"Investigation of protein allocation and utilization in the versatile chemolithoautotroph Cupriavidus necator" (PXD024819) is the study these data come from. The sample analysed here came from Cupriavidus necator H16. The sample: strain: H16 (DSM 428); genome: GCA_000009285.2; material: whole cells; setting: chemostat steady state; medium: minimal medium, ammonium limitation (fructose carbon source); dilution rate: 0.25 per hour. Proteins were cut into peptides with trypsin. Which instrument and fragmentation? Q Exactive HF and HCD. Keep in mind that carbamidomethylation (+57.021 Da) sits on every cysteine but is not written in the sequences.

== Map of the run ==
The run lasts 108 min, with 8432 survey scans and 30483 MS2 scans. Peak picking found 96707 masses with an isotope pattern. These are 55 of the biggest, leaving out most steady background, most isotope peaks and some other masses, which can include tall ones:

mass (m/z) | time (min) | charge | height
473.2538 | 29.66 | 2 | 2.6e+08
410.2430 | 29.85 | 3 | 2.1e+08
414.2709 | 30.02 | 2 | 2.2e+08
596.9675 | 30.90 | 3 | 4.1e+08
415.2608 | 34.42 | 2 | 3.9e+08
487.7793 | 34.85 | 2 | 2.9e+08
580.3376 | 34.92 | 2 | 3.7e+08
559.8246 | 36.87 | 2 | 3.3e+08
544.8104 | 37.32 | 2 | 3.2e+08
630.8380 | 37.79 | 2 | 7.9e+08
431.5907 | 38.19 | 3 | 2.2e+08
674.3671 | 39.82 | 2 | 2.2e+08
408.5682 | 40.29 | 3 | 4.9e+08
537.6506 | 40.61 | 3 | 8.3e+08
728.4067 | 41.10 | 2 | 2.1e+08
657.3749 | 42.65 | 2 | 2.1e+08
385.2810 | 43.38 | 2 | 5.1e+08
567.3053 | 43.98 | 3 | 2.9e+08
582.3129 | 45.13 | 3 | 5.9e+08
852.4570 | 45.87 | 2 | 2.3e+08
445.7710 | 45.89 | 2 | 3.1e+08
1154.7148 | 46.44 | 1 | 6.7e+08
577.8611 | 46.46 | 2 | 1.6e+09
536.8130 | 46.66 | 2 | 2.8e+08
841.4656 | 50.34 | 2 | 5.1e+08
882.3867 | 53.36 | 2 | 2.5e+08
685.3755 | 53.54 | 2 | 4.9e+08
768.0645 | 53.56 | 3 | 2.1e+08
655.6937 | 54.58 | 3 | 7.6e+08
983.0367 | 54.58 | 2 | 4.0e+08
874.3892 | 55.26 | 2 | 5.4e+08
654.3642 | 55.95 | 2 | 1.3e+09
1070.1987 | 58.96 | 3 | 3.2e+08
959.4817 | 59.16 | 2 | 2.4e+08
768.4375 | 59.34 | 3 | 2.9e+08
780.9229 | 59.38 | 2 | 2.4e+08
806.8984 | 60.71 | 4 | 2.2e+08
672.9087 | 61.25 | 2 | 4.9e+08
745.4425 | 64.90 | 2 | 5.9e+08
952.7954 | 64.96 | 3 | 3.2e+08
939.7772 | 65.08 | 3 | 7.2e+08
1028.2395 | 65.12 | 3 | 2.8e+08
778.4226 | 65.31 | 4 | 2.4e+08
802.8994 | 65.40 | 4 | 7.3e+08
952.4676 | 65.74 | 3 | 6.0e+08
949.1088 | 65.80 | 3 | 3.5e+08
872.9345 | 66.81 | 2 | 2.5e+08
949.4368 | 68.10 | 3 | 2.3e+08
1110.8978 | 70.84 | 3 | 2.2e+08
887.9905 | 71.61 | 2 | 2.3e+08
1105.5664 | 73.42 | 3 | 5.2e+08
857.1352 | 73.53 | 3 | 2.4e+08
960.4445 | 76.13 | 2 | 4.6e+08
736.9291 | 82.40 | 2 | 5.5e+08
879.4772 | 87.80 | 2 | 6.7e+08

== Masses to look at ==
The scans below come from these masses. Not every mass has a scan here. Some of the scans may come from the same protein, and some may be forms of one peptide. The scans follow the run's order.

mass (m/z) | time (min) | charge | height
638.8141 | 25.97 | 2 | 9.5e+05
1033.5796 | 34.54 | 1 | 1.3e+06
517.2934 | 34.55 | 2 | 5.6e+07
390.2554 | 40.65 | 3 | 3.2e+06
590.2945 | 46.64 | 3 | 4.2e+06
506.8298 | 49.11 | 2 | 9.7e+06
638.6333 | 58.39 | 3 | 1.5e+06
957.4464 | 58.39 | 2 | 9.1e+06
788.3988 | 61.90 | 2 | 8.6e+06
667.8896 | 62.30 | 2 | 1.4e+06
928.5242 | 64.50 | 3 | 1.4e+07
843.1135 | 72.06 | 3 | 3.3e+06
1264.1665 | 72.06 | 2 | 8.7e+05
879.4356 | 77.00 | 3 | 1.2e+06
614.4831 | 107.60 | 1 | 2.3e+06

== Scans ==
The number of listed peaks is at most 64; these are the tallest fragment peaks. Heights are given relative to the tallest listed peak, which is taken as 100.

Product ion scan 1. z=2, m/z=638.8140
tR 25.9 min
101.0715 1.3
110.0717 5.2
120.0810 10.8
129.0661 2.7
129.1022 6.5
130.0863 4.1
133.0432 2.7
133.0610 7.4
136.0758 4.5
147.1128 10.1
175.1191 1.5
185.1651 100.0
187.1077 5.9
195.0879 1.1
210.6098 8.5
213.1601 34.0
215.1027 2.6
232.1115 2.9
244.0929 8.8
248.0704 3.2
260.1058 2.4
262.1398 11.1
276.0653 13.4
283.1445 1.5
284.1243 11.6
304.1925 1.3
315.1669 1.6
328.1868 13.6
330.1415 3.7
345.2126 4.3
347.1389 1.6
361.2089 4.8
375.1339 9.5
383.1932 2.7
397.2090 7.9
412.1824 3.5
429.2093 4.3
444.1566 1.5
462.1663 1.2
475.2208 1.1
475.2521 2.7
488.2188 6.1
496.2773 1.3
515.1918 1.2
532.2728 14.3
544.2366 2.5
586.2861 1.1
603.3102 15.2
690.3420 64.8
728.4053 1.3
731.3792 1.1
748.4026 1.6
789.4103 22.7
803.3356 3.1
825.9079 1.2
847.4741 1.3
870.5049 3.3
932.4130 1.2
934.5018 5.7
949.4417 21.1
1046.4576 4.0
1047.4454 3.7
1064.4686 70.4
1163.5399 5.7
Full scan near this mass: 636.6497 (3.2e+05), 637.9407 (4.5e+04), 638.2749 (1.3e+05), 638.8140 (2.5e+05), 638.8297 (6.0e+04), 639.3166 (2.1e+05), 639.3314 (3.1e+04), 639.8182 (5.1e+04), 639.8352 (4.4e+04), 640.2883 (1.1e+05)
Peak identities: 147.1128 = y1+ +K; 262.1398 = y2+ +D; 361.2089 = y3+ +V; 475.2521 = y4+ +N; 532.2728 = y5+ +G; 603.3102 = y6+ +A; 690.3420 = y7+ +S; 789.4103 = y8+ +V; 949.4417 = y9+ +C; 475.2208 = y9++; 1064.4686 = y10+ +D; 1163.5399 = y11+ +V; 213.1601 = b2+ +LV; 328.1868 = b3+ +D; 488.2188 = b4+ +C; 129.1022 = y1-H2O+; 130.0863 = y1-NH3+; 586.2861 = y6-NH3+; 932.4130 = y9-NH3+; 1046.4576 = y10-H2O+; 1047.4454 = y10-NH3+; 185.1651 = a2+; 101.0715 = AG-CO internal; 129.0661 = AG internal; 187.1077 = VS internal; 215.1027 = VD internal; 232.1115 = CV-CO internal; 248.0704 = DC-CO internal; 260.1058 = CV internal; 276.0653 = DC internal; 315.1669 = VSAG internal; 330.1415 = SAGN internal; 347.1389 = CVS internal; 375.1339 = VDC internal; 462.1663 = DCVS internal; 133.0432 = Imm-C(cam)
Ranked matches: {"LVDCVSAGNVDK": "99%"}
Source protein: Putative NADH dehydrogenase/NAD(P)H nitroreductase H16_A1142 (nfnB1, Q0KCI8)

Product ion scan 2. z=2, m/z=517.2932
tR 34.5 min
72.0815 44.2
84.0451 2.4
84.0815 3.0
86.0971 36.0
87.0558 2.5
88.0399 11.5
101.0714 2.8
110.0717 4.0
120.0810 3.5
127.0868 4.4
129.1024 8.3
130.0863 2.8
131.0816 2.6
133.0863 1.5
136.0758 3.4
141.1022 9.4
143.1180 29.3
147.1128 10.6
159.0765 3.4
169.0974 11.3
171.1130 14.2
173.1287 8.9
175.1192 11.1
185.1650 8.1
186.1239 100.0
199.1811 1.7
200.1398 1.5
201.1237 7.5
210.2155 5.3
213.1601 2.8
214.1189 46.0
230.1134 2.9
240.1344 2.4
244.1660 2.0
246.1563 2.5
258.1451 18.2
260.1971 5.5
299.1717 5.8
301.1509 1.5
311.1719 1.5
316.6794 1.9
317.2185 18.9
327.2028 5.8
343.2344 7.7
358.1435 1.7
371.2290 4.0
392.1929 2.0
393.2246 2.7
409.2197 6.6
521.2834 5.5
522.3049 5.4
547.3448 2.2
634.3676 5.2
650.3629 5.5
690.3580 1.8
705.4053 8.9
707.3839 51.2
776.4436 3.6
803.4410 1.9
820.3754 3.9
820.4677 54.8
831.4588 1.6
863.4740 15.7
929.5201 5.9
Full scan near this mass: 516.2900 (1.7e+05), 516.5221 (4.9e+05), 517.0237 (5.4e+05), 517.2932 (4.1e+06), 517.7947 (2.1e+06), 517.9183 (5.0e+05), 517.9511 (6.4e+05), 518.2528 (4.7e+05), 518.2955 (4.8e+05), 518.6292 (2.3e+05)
Peak identities: 175.1192 = y1+ +R; 246.1563 = y2+ +A; 393.2246 = y3+ +F; 521.2834 = y4+ +Q; 634.3676 = y5+ +I; 705.4053 = y6+ +A; 776.4436 = y7+ +A; 863.4740 = y8+ +S; 171.1130 = b2+ +AV; 258.1451 = b3+ +S; 240.1344 = b3-H2O+; 311.1719 = b4-H2O+; 143.1180 = a2+; 230.1134 = SAA internal; 72.0815 = Imm-V; 84.0451 = Imm-Q-NH3; 86.0971 = Imm-L/I; 101.0714 = Imm-Q; 120.0810 = Imm-F
Ranked matches: {"AVSAAIQFAR": "99%"}
Source protein: Universal stress protein (H16_A1211, Q0KCB9)
Likely interfering peptide: NVIGQIYAR, 2+, precursor 517.29. Ions: 214.1189 = b2+; 327.2028 = b3+; 409.2197 = y3+; 522.3049 = y4+; 650.3629 = y5+; 707.3839 = y6+; 820.4677 = y7+

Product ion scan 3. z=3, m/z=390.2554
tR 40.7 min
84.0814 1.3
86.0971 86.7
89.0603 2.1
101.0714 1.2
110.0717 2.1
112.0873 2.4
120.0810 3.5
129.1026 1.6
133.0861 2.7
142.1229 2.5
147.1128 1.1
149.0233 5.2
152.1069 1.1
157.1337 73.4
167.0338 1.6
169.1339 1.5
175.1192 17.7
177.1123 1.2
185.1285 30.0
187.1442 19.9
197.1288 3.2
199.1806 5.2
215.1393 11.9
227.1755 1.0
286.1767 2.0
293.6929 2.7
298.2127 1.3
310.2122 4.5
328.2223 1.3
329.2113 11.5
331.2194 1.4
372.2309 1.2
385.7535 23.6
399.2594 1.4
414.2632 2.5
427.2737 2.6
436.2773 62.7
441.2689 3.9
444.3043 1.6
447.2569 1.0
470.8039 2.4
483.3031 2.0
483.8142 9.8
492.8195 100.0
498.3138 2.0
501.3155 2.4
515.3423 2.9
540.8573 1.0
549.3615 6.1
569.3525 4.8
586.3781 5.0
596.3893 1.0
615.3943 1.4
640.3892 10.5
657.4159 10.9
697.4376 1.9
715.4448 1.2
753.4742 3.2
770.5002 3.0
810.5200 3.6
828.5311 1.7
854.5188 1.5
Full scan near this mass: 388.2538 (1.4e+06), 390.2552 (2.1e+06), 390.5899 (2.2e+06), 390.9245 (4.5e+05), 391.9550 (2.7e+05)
Peak identities: 175.1192 = y1+ +R; 331.2194 = y2+ +R; 444.3043 = y3+ +I; 515.3423 = y4+ +A; 586.3781 = y5+ +A; 293.6929 = y5++; 657.4159 = y6+ +A; 329.2113 = y6++; 770.5002 = y7+ +I; 385.7535 = y7++; 436.2773 = y8++ +T; 492.8195 = y9++ +L; 549.3615 = y10++ +L; 185.1285 = b2+ +AL; 298.2127 = b3+ +L; 399.2594 = b4+ +T; 427.2737 = y3-NH3+; 498.3138 = y4-NH3+; 569.3525 = y5-NH3+; 640.3892 = y6-NH3+; 753.4742 = y7-NH3+; 854.5188 = y8-NH3+; 483.8142 = y9-H2O++; 157.1337 = a2+; 187.1442 = LT-CO internal; 197.1288 = LT-H2O internal; 199.1806 = LL-CO internal; 215.1393 = LT internal; 227.1755 = LL internal; 286.1767 = TIA internal; 310.2122 = LLT-H2O internal; 328.2223 = LLT internal; 86.0971 = Imm-L/I; 112.0873 = Imm-R-NH3
Ranked matches: {"ALLTIAAAIRR": "99%"}
Source protein: Gamma-glutamyl phosphate reductase (proA, Q0K710)

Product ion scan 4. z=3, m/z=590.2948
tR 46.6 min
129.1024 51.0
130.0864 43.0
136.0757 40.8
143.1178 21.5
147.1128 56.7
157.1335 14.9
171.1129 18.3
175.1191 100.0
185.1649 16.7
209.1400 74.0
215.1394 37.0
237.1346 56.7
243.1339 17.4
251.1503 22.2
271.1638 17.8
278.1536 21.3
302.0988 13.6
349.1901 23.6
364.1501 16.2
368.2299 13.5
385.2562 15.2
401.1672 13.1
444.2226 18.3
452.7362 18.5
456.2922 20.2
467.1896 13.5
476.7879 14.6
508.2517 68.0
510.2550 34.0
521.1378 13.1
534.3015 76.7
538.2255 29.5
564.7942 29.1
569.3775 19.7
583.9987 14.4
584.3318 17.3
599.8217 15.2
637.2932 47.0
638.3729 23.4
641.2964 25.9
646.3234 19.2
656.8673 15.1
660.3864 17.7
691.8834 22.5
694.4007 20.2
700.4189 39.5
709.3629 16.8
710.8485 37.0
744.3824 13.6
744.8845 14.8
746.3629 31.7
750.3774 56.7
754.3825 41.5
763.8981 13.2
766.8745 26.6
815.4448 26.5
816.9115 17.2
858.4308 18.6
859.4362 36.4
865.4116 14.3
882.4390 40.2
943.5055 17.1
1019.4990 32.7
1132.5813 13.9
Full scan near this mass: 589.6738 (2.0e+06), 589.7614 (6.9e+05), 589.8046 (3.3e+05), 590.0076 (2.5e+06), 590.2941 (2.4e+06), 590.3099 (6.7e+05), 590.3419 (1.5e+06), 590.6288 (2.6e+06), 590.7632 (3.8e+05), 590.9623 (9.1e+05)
Peak identities: 147.1128 = y1+ +K; 278.1536 = y2+ +M; 349.1901 = y3+ +A; 641.2964 = y5+ +YE; 754.3825 = y6+ +I; 882.4390 = y7+ +Q; 1019.4990 = y8+ +H; 510.2550 = y8++; 1132.5813 = y9+ +L; 709.3629 = y12++ +DAV; 766.8745 = y13++ +D; 237.1346 = b2+ +HV; 467.1896 = b4+ +DD; 538.2255 = b5+ +A; 637.2932 = b6+ +V; 750.3774 = b7+ +L; 444.2226 = b8++ +H; 508.2517 = b9++ +Q; 564.7942 = b10++ +I; 646.3234 = b11++ +Y; 710.8485 = b12++ +E; 746.3629 = b13++ +A; 129.1024 = y1-H2O+; 130.0864 = y1-NH3+; 865.4116 = y7-NH3+; 209.1400 = a2+; 143.1178 = AV-CO internal; 171.1129 = AV internal; 251.1503 = LH internal; 302.0988 = DDA internal; 364.1501 = YEA internal; 401.1672 = VDDA internal; 136.0757 = Imm-Y
Ranked matches: {"HVDDAVLHQIYEAMK": "99%"}
Source protein: Putative NADH dehydrogenase/NAD(P)H nitroreductase H16_A1142 (nfnB1, Q0KCI8)
Likely interfering peptide: RRVEGILQDMLAPIR, 3+, precursor 589.67. Ions: 175.1191 = y1+; 385.2562 = y3+; 456.2922 = y4+; 569.3775 = y5+; 700.4189 = y6+; 815.4448 = y7+; 943.5055 = y8+

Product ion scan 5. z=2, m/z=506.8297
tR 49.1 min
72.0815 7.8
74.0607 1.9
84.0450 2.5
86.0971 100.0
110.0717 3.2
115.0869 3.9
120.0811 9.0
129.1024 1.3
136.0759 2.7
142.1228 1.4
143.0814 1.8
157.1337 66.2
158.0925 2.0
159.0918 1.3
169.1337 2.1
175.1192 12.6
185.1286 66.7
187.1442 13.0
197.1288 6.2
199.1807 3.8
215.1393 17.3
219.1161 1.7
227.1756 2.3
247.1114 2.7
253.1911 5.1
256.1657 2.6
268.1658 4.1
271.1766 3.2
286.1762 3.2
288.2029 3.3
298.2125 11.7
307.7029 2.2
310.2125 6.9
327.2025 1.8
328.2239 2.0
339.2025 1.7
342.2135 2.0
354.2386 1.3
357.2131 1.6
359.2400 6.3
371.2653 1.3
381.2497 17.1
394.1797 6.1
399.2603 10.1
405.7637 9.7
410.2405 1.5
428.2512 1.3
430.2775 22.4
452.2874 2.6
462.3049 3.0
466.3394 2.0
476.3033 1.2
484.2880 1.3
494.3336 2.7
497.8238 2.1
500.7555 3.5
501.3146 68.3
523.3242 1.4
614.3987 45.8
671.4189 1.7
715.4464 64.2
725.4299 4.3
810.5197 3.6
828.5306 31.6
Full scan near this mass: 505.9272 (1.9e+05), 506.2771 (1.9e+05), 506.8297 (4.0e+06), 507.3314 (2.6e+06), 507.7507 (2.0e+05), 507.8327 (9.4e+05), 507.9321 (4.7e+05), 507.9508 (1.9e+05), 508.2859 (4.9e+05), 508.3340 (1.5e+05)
Against scan 3, the neutral mass is about 156.10 Da lighter. The peaks in common include that scan's b2+, b3+, b4+ and y1+. Shifted by that mass: that scan's y3+ to 288.2029 (y2+ here), y4+ to 359.2400 (y3+ here), y5+ to 430.2775 (y4+ here), y6+ to 501.3146 (y5+ here), y7+ to 614.3987 (y6+ here).
Peak identities: 175.1192 = y1+ +R; 288.2029 = y2+ +I; 359.2400 = y3+ +A; 430.2775 = y4+ +A; 501.3146 = y5+ +A; 614.3987 = y6+ +I; 307.7029 = y6++; 715.4464 = y7+ +T; 828.5306 = y8+ +L; 185.1286 = b2+ +AL; 298.2125 = b3+ +L; 399.2603 = b4+ +T; 158.0925 = y1-NH3+; 271.1766 = y2-NH3+; 342.2135 = y3-NH3+; 484.2880 = y5-NH3+; 810.5197 = y8-H2O+; 405.7637 = y8-H2O++; 462.3049 = y9-H2O++; 381.2497 = b4-H2O+; 494.3336 = b5-H2O+; 157.1337 = a2+; 371.2653 = a4+; 497.8238 = precursor-H2O++; 115.0869 = AA-CO internal; 143.0814 = AA internal; 187.1442 = LT-CO internal; 197.1288 = LT-H2O internal; 199.1807 = LL-CO internal; 215.1393 = LT internal; 227.1756 = LL internal; 256.1657 = IAA internal; 268.1658 = TIA-H2O internal; 286.1762 = TIA internal; 310.2125 = LLT-H2O internal; 327.2025 = IAAA internal; 328.2239 = LLT internal; 357.2131 = TIAA internal; 74.0607 = Imm-T; 86.0971 = Imm-L/I
Ranked matches: {"ALLTIAAAIR": "99%"}
Source protein: Gamma-glutamyl phosphate reductase (proA, Q0K710)

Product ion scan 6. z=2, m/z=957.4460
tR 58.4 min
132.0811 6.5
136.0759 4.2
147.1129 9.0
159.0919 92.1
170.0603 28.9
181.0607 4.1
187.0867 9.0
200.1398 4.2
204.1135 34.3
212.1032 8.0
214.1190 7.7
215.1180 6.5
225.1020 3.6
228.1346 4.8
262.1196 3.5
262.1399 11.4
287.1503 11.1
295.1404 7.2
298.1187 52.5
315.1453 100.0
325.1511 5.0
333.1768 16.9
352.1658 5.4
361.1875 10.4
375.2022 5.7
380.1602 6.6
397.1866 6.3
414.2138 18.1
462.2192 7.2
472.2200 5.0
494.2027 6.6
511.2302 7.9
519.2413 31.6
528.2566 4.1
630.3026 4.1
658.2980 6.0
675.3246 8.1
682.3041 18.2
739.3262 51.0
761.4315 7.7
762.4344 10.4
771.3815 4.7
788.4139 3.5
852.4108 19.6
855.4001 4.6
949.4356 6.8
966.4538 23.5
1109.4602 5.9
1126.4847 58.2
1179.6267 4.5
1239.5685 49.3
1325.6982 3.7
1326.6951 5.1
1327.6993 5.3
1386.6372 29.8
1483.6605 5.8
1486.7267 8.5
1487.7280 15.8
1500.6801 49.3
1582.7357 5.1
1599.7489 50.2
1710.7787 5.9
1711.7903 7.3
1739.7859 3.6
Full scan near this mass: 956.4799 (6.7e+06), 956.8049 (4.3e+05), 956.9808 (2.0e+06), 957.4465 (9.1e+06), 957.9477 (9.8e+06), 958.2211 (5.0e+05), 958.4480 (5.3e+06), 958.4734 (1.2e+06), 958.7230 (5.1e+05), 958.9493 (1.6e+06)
Peak identities: 147.1129 = y1+ +K; 262.1399 = y2+ +D; 333.1768 = y3+ +A; 462.2192 = y4+ +E; 519.2413 = y5+ +G; 682.3041 = y6+ +Y; 739.3262 = y7+ +G; 852.4108 = y8+ +L; 966.4538 = y9+ +N; 1126.4847 = y10+ +C; 1239.5685 = y11+ +L; 1386.6372 = y12+ +F; 1500.6801 = y13+ +N; 1599.7489 = y14+ +V; 315.1453 = b2+ +WQ; 414.2138 = b3+ +V; 528.2566 = b4+ +N; 675.3246 = b5+ +F; 788.4139 = b6+ +L; 949.4356 = y9-NH3+; 1109.4602 = y10-NH3+; 1483.6605 = y13-NH3+; 1582.7357 = y14-NH3+; 1710.7787 = y15-NH3+; 855.4001 = y15-H2O++; 298.1187 = b2-NH3+; 397.1866 = b3-NH3+; 511.2302 = b4-NH3+; 658.2980 = b5-NH3+; 771.3815 = b6-NH3+; 287.1503 = a2+; 200.1398 = QV-CO internal; 214.1190 = VN internal; 228.1346 = QV internal; 262.1196 = NF internal; 361.1875 = VNF internal; 375.2022 = NFL internal; 136.0759 = Imm-Y; 159.0919 = Imm-W; 1711.7903 = y15-NH3+ isotope
Ranked matches: {"WQVNFLCNLGYGEADK": "99%"}
Source protein: Putative NADH dehydrogenase/NAD(P)H nitroreductase H16_A1142 (nfnB1, Q0KCI8)

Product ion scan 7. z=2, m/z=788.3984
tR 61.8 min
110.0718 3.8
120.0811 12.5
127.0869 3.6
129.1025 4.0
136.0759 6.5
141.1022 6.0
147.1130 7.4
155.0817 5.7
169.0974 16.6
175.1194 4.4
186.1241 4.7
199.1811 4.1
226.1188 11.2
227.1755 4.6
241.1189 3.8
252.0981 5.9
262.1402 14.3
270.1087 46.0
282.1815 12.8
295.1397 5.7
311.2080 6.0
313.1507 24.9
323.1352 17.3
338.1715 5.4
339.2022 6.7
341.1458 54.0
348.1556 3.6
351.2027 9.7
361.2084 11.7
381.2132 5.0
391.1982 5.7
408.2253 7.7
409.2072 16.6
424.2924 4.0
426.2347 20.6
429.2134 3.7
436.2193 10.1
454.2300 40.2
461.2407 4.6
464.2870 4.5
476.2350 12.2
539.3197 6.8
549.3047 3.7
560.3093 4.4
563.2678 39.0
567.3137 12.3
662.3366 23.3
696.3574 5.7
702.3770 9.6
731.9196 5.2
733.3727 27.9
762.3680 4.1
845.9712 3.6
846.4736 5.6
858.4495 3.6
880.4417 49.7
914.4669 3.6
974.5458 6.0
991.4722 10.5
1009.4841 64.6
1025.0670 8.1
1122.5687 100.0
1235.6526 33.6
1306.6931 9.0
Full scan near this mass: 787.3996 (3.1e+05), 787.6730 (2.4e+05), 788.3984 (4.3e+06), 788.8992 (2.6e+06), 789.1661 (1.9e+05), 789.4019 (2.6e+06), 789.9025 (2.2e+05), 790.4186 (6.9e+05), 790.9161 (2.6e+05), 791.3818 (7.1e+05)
Peak identities: 147.1130 = y1+ +K; 262.1402 = y2+ +D; 361.2084 = y3+ +V; 476.2350 = y4+ +D; 563.2678 = y5+ +S; 662.3366 = y6+ +V; 733.3727 = y7+ +A; 880.4417 = y8+ +F; 1009.4841 = y9+ +E; 1122.5687 = y10+ +L; 1235.6526 = y11+ +L; 1306.6931 = y12+ +A; 702.3770 = y13++ +P; 270.1087 = b3+ +DGP; 341.1458 = b4+ +A; 454.2300 = b5+ +L; 567.3137 = b6+ +L; 696.3574 = b7+ +E; 914.4669 = b9+ +FA; 129.1025 = y1-H2O+; 991.4722 = y9-H2O+; 252.0981 = b3-H2O+; 323.1352 = b4-H2O+; 436.2193 = b5-H2O+; 549.3047 = b6-H2O+; 313.1507 = a4+; 426.2347 = a5+; 539.3197 = a6+; 127.0869 = GP-CO internal; 141.1022 = PA-CO internal; 155.0817 = GP internal; 169.0974 = PA internal; 199.1811 = LL-CO internal; 226.1188 = GPA internal; 227.1755 = LL internal; 282.1815 = PAL internal; 339.2022 = GPAL internal; 348.1556 = EFA internal; 461.2407 = LEFA internal; 120.0811 = Imm-F
Ranked matches: {"DGPALLEFAVSDVDK": "99%"}
Source protein: Ribosome maturation factor RimP (rimP, Q0K9B7)

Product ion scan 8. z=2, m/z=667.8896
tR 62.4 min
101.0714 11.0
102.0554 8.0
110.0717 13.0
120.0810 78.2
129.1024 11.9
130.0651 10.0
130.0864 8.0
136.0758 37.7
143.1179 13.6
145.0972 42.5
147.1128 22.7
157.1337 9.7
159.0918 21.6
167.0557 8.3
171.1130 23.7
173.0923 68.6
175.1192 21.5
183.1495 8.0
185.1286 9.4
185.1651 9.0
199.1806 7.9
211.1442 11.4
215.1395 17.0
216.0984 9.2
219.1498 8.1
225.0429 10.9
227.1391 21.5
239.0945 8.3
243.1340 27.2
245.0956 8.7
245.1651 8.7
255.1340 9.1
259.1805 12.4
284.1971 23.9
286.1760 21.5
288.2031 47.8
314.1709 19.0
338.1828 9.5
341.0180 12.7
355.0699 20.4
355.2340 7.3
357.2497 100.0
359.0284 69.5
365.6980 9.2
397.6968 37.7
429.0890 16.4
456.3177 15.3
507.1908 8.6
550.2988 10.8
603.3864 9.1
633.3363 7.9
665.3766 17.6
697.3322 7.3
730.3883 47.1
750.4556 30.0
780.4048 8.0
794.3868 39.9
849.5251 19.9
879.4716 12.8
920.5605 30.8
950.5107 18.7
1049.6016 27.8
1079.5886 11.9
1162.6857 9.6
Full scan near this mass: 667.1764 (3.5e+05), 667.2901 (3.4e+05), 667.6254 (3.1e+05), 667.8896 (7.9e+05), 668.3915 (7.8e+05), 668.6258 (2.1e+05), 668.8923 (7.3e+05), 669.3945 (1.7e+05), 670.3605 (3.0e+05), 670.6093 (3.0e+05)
Peak identities: 147.1128 = y1+ +K; 357.2497 = y3+ +PL; 456.3177 = y4+ +V; 603.3864 = y5+ +F; 750.4556 = y6+ +F; 849.5251 = y7+ +V; 920.5605 = y8+ +A; 1049.6016 = y9+ +E; 1162.6857 = y10+ +L; 173.0923 = b2+ +TA; 286.1760 = b3+ +L; 129.1024 = y1-H2O+; 130.0864 = y1-NH3+; 145.0972 = a2+; 314.1709 = ALE internal; 102.0554 = Imm-E; 120.0810 = Imm-F
Ranked matches: {"TALEAVFFVPLK": "99%"}
Source protein: Protein-L-isoaspartate O-methyltransferase 2 (pcm2, Q0K951)
Likely interfering peptide: VALVAVDFPVFR, 2+, precursor 666.89. Ions: 171.1130 = b2+; 175.1192 = y1+; 284.1971 = b3+; 665.3766 = y5+; 780.4048 = y6+; 879.4716 = y7+; 950.5107 = y8+

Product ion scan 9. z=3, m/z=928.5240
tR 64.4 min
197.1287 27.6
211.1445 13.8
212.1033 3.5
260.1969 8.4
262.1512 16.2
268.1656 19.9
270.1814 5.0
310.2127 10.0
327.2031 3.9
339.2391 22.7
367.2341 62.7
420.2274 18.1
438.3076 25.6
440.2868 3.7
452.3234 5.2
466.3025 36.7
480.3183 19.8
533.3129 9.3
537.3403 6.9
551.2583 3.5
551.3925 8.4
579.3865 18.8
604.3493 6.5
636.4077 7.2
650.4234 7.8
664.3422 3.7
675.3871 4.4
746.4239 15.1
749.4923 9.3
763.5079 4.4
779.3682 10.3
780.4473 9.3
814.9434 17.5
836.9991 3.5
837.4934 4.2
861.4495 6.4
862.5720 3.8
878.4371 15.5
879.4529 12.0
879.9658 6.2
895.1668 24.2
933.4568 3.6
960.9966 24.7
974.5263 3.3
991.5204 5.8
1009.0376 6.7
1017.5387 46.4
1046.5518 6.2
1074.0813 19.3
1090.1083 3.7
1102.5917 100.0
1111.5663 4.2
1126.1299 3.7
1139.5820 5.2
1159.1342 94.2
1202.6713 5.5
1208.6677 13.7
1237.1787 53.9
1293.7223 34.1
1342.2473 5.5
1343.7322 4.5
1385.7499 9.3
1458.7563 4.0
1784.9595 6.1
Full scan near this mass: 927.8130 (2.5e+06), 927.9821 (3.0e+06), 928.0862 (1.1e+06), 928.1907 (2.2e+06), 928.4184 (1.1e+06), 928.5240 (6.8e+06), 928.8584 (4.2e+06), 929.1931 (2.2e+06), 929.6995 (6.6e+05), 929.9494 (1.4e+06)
Peak identities: 260.1969 = y2+ +LK; 420.2274 = y3+ +C; 533.3129 = y4+ +L; 604.3493 = y5+ +A; 675.3871 = y6+ +A; 746.4239 = y7+ +A; 861.4495 = y8+ +D; 974.5263 = y9+ +I; 1385.7499 = y13+; 814.9434 = y15++ +SR; 960.9966 = y17++ +YE; 1017.5387 = y18++ +I; 1074.0813 = y19++ +I; 1102.5917 = y20++ +G; 1159.1342 = y21++ +I; 1208.6677 = y22++ +V; 1237.1787 = y23++ +G; 1293.7223 = y24++ +L; 1342.2473 = y25++ +P; 895.1668 = y25+++; 197.1287 = b2+ +VP; 310.2127 = b3+ +L; 367.2341 = b4+ +G; 466.3025 = b5+ +V; 579.3865 = b6+ +I; 636.4077 = b7+ +G; 749.4923 = b8+ +I; 862.5720 = b9+ +I; 1090.1083 = b21++; 339.2391 = a4+; 438.3076 = a5+; 551.3925 = a6+; 211.1445 = PL internal; 212.1033 = PN internal; 268.1656 = PLG internal; 270.1814 = LGV internal; 327.2031 = GVIG internal; 480.3183 = PLGVI internal; 537.3403 = PLGVIG internal
Ranked matches: {"VPLGVIGIIYESRPNVTIDAAALCLK isolated at M+1": "99%"}
Source protein: Gamma-glutamyl phosphate reductase (proA, Q0K710)

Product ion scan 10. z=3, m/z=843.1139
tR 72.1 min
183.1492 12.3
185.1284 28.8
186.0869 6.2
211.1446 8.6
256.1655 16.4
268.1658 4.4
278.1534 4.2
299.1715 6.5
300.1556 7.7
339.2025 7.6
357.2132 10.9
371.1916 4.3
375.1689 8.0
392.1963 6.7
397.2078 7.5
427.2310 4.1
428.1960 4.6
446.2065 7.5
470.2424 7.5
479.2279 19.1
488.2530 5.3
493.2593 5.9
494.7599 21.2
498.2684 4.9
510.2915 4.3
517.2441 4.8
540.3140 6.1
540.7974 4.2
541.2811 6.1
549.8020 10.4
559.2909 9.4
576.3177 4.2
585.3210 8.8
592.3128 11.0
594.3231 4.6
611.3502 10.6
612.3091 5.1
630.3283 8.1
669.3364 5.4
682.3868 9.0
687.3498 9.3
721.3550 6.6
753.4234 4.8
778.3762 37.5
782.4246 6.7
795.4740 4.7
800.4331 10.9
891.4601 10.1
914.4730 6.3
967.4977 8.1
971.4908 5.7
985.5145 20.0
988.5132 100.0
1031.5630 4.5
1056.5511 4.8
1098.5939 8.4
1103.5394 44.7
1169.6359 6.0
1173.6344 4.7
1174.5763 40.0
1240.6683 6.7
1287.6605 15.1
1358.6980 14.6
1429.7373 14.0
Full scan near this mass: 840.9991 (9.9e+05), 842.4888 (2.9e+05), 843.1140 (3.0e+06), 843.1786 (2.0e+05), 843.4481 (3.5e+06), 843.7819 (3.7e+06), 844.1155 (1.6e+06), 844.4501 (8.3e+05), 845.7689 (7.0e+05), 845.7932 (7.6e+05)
Peak identities: 278.1534 = y2+ +MK; 392.1963 = y3+ +N; 479.2279 = y4+ +S; 592.3128 = y5+ +I; 721.3550 = y6+ +E; 778.3762 = y7+ +G; 891.4601 = y8+ +I; 988.5132 = y9+ +P; 494.7599 = y9++; 1103.5394 = y10+ +D; 1174.5763 = y11+ +A; 1287.6605 = y12+ +L; 1358.6980 = y13+ +A; 1429.7373 = y14+ +A; 185.1284 = b2+ +AI; 256.1655 = b3+ +A; 357.2132 = b4+ +T; 488.2530 = b5+ +M; 559.2909 = b6+ +A; 630.3283 = b7+ +A; 687.3498 = b8+ +G; 800.4331 = b9+ +L; 985.5145 = b11+ +GQ; 1098.5939 = b12+ +I; 1169.6359 = b13+ +A; 1240.6683 = b14+ +A; 375.1689 = y3-NH3+; 971.4908 = y9-NH3+; 339.2025 = b4-H2O+; 470.2424 = b5-H2O+; 541.2811 = b6-H2O+; 669.3364 = b8-H2O+; 782.4246 = b9-H2O+; 967.4977 = b11-H2O+; 183.1492 = PI-CO internal; 186.0869 = GQ internal; 211.1446 = PI internal; 268.1658 = PIG internal; 299.1715 = LGQ internal; 300.1556 = LAD internal; 371.1916 = ALAD internal; 397.2078 = LADP internal; 446.2065 = ISNM internal; 510.2915 = PIGEI internal
Ranked matches: {"AIATMAAGLGQIAALADPIGEISNMK": "99%"}
Source protein: Gamma-glutamyl phosphate reductase (proA, Q0K710)

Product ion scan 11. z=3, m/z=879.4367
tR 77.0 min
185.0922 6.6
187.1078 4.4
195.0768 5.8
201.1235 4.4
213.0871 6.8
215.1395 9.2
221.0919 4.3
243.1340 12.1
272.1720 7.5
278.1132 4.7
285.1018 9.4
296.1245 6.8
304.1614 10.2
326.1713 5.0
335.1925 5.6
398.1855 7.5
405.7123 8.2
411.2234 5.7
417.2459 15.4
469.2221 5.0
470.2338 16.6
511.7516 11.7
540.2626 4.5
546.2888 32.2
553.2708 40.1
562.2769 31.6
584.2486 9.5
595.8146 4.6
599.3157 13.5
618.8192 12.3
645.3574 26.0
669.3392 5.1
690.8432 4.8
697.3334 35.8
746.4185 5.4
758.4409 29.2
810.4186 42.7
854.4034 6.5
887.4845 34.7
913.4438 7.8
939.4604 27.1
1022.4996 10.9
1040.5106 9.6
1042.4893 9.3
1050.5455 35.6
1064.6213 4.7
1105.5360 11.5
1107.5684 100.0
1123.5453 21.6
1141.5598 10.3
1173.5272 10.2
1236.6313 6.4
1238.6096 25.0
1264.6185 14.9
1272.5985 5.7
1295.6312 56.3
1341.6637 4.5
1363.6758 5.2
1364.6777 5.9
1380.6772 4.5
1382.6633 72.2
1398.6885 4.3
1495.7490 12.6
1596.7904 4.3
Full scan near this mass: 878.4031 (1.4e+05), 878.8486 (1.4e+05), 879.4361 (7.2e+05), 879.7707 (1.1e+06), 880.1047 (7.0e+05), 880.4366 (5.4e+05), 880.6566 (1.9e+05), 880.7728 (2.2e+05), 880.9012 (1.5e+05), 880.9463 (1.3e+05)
Peak identities: 304.1614 = y2+ +ER; 417.2459 = y3+ +L; 546.2888 = y4+ +E; 645.3574 = y5+ +V; 758.4409 = y6+ +L; 887.4845 = y7+ +E; 1050.5455 = y8+ +Y; 1107.5684 = y9+ +G; 1238.6096 = y10+ +M; 1295.6312 = y11+ +G; 1382.6633 = y12+ +S; 1495.7490 = y13+ +L; 1596.7904 = y14+ +T; 285.1018 = b2+ +M(+15.99)H; 398.1855 = b3+ +L; 469.2221 = b4+ +A; 584.2486 = b5+ +D; 697.3334 = b6+ +L; 810.4186 = b7+ +I; 405.7123 = b7++; 939.4604 = b8+ +E; 470.2338 = b8++; 1040.5106 = b9+ +T; 1141.5598 = b10+ +T; 1341.6637 = b12+ +LS; 1398.6885 = b13+ +G; 746.4185 = b7-CH4SO+; 1022.4996 = b9-H2O+; 511.7516 = b9-H2O++; 1123.5453 = b10-H2O+; 562.2769 = b10-H2O++; 1236.6313 = b11-H2O+; 618.8192 = b11-H2O++; 1380.6772 = b13-H2O+; 690.8432 = b13-H2O++; 669.3392 = a6+; 201.1235 = LS internal; 215.1395 = TL internal; 221.0919 = GY internal; 243.1340 = IE internal
Ranked matches: {"M(+15.99)HLADLIETTLSGMGYELVELER": "99%"}
Source protein: Ribosome maturation factor RimP (rimP, Q0K9B7)

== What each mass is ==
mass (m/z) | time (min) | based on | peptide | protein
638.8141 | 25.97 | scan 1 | LVDCVSAGNVDK | nfnB1
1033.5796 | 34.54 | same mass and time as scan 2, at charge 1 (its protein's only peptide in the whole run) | AVSAAIQFAR | Universal stress protein (Q0KCB9) (rests on one peptide)
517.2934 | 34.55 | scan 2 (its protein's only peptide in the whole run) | AVSAAIQFAR | Universal stress protein (Q0KCB9) (rests on one peptide)
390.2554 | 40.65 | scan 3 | ALLTIAAAIRR | proA
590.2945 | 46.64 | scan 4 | HVDDAVLHQIYEAMK | nfnB1
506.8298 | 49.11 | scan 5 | ALLTIAAAIR | proA
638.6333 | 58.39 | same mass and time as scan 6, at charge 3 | WQVNFLCNLGYGEADK | nfnB1
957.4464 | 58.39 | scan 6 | WQVNFLCNLGYGEADK | nfnB1
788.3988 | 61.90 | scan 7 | DGPALLEFAVSDVDK | rimP
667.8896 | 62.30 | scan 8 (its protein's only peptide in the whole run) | TALEAVFFVPLK | pcm2 (rests on one peptide)
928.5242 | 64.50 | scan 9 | VPLGVIGIIYESRPNVTIDAAALCLK isolated at M+1 | proA
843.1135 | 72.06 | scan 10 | AIATMAAGLGQIAALADPIGEISNMK | proA
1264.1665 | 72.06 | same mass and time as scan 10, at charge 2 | AIATMAAGLGQIAALADPIGEISNMK | proA
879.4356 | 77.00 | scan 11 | M(+15.99)HLADLIETTLSGMGYELVELER | rimP
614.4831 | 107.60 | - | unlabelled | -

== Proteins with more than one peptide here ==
- Scans 1, 4 and 6: 3 peptides of Putative NADH dehydrogenase/NAD(P)H nitroreductase H16_A1142 (nfnB1, Q0KCI8). These scans cover residues 26-40, 65-76 and 163-178 of its 195 residues.
- Scans 3, 5, 9 and 10: 4 peptides of Gamma-glutamyl phosphate reductase (proA, Q0K710). These scans cover residues 35-45, 80-105 and 118-143 of its 426 residues.
- Scans 7 and 11: 2 peptides of Ribosome maturation factor RimP (rimP, Q0K9B7). These scans cover residues 1-23 and 129-143 of its 162 residues.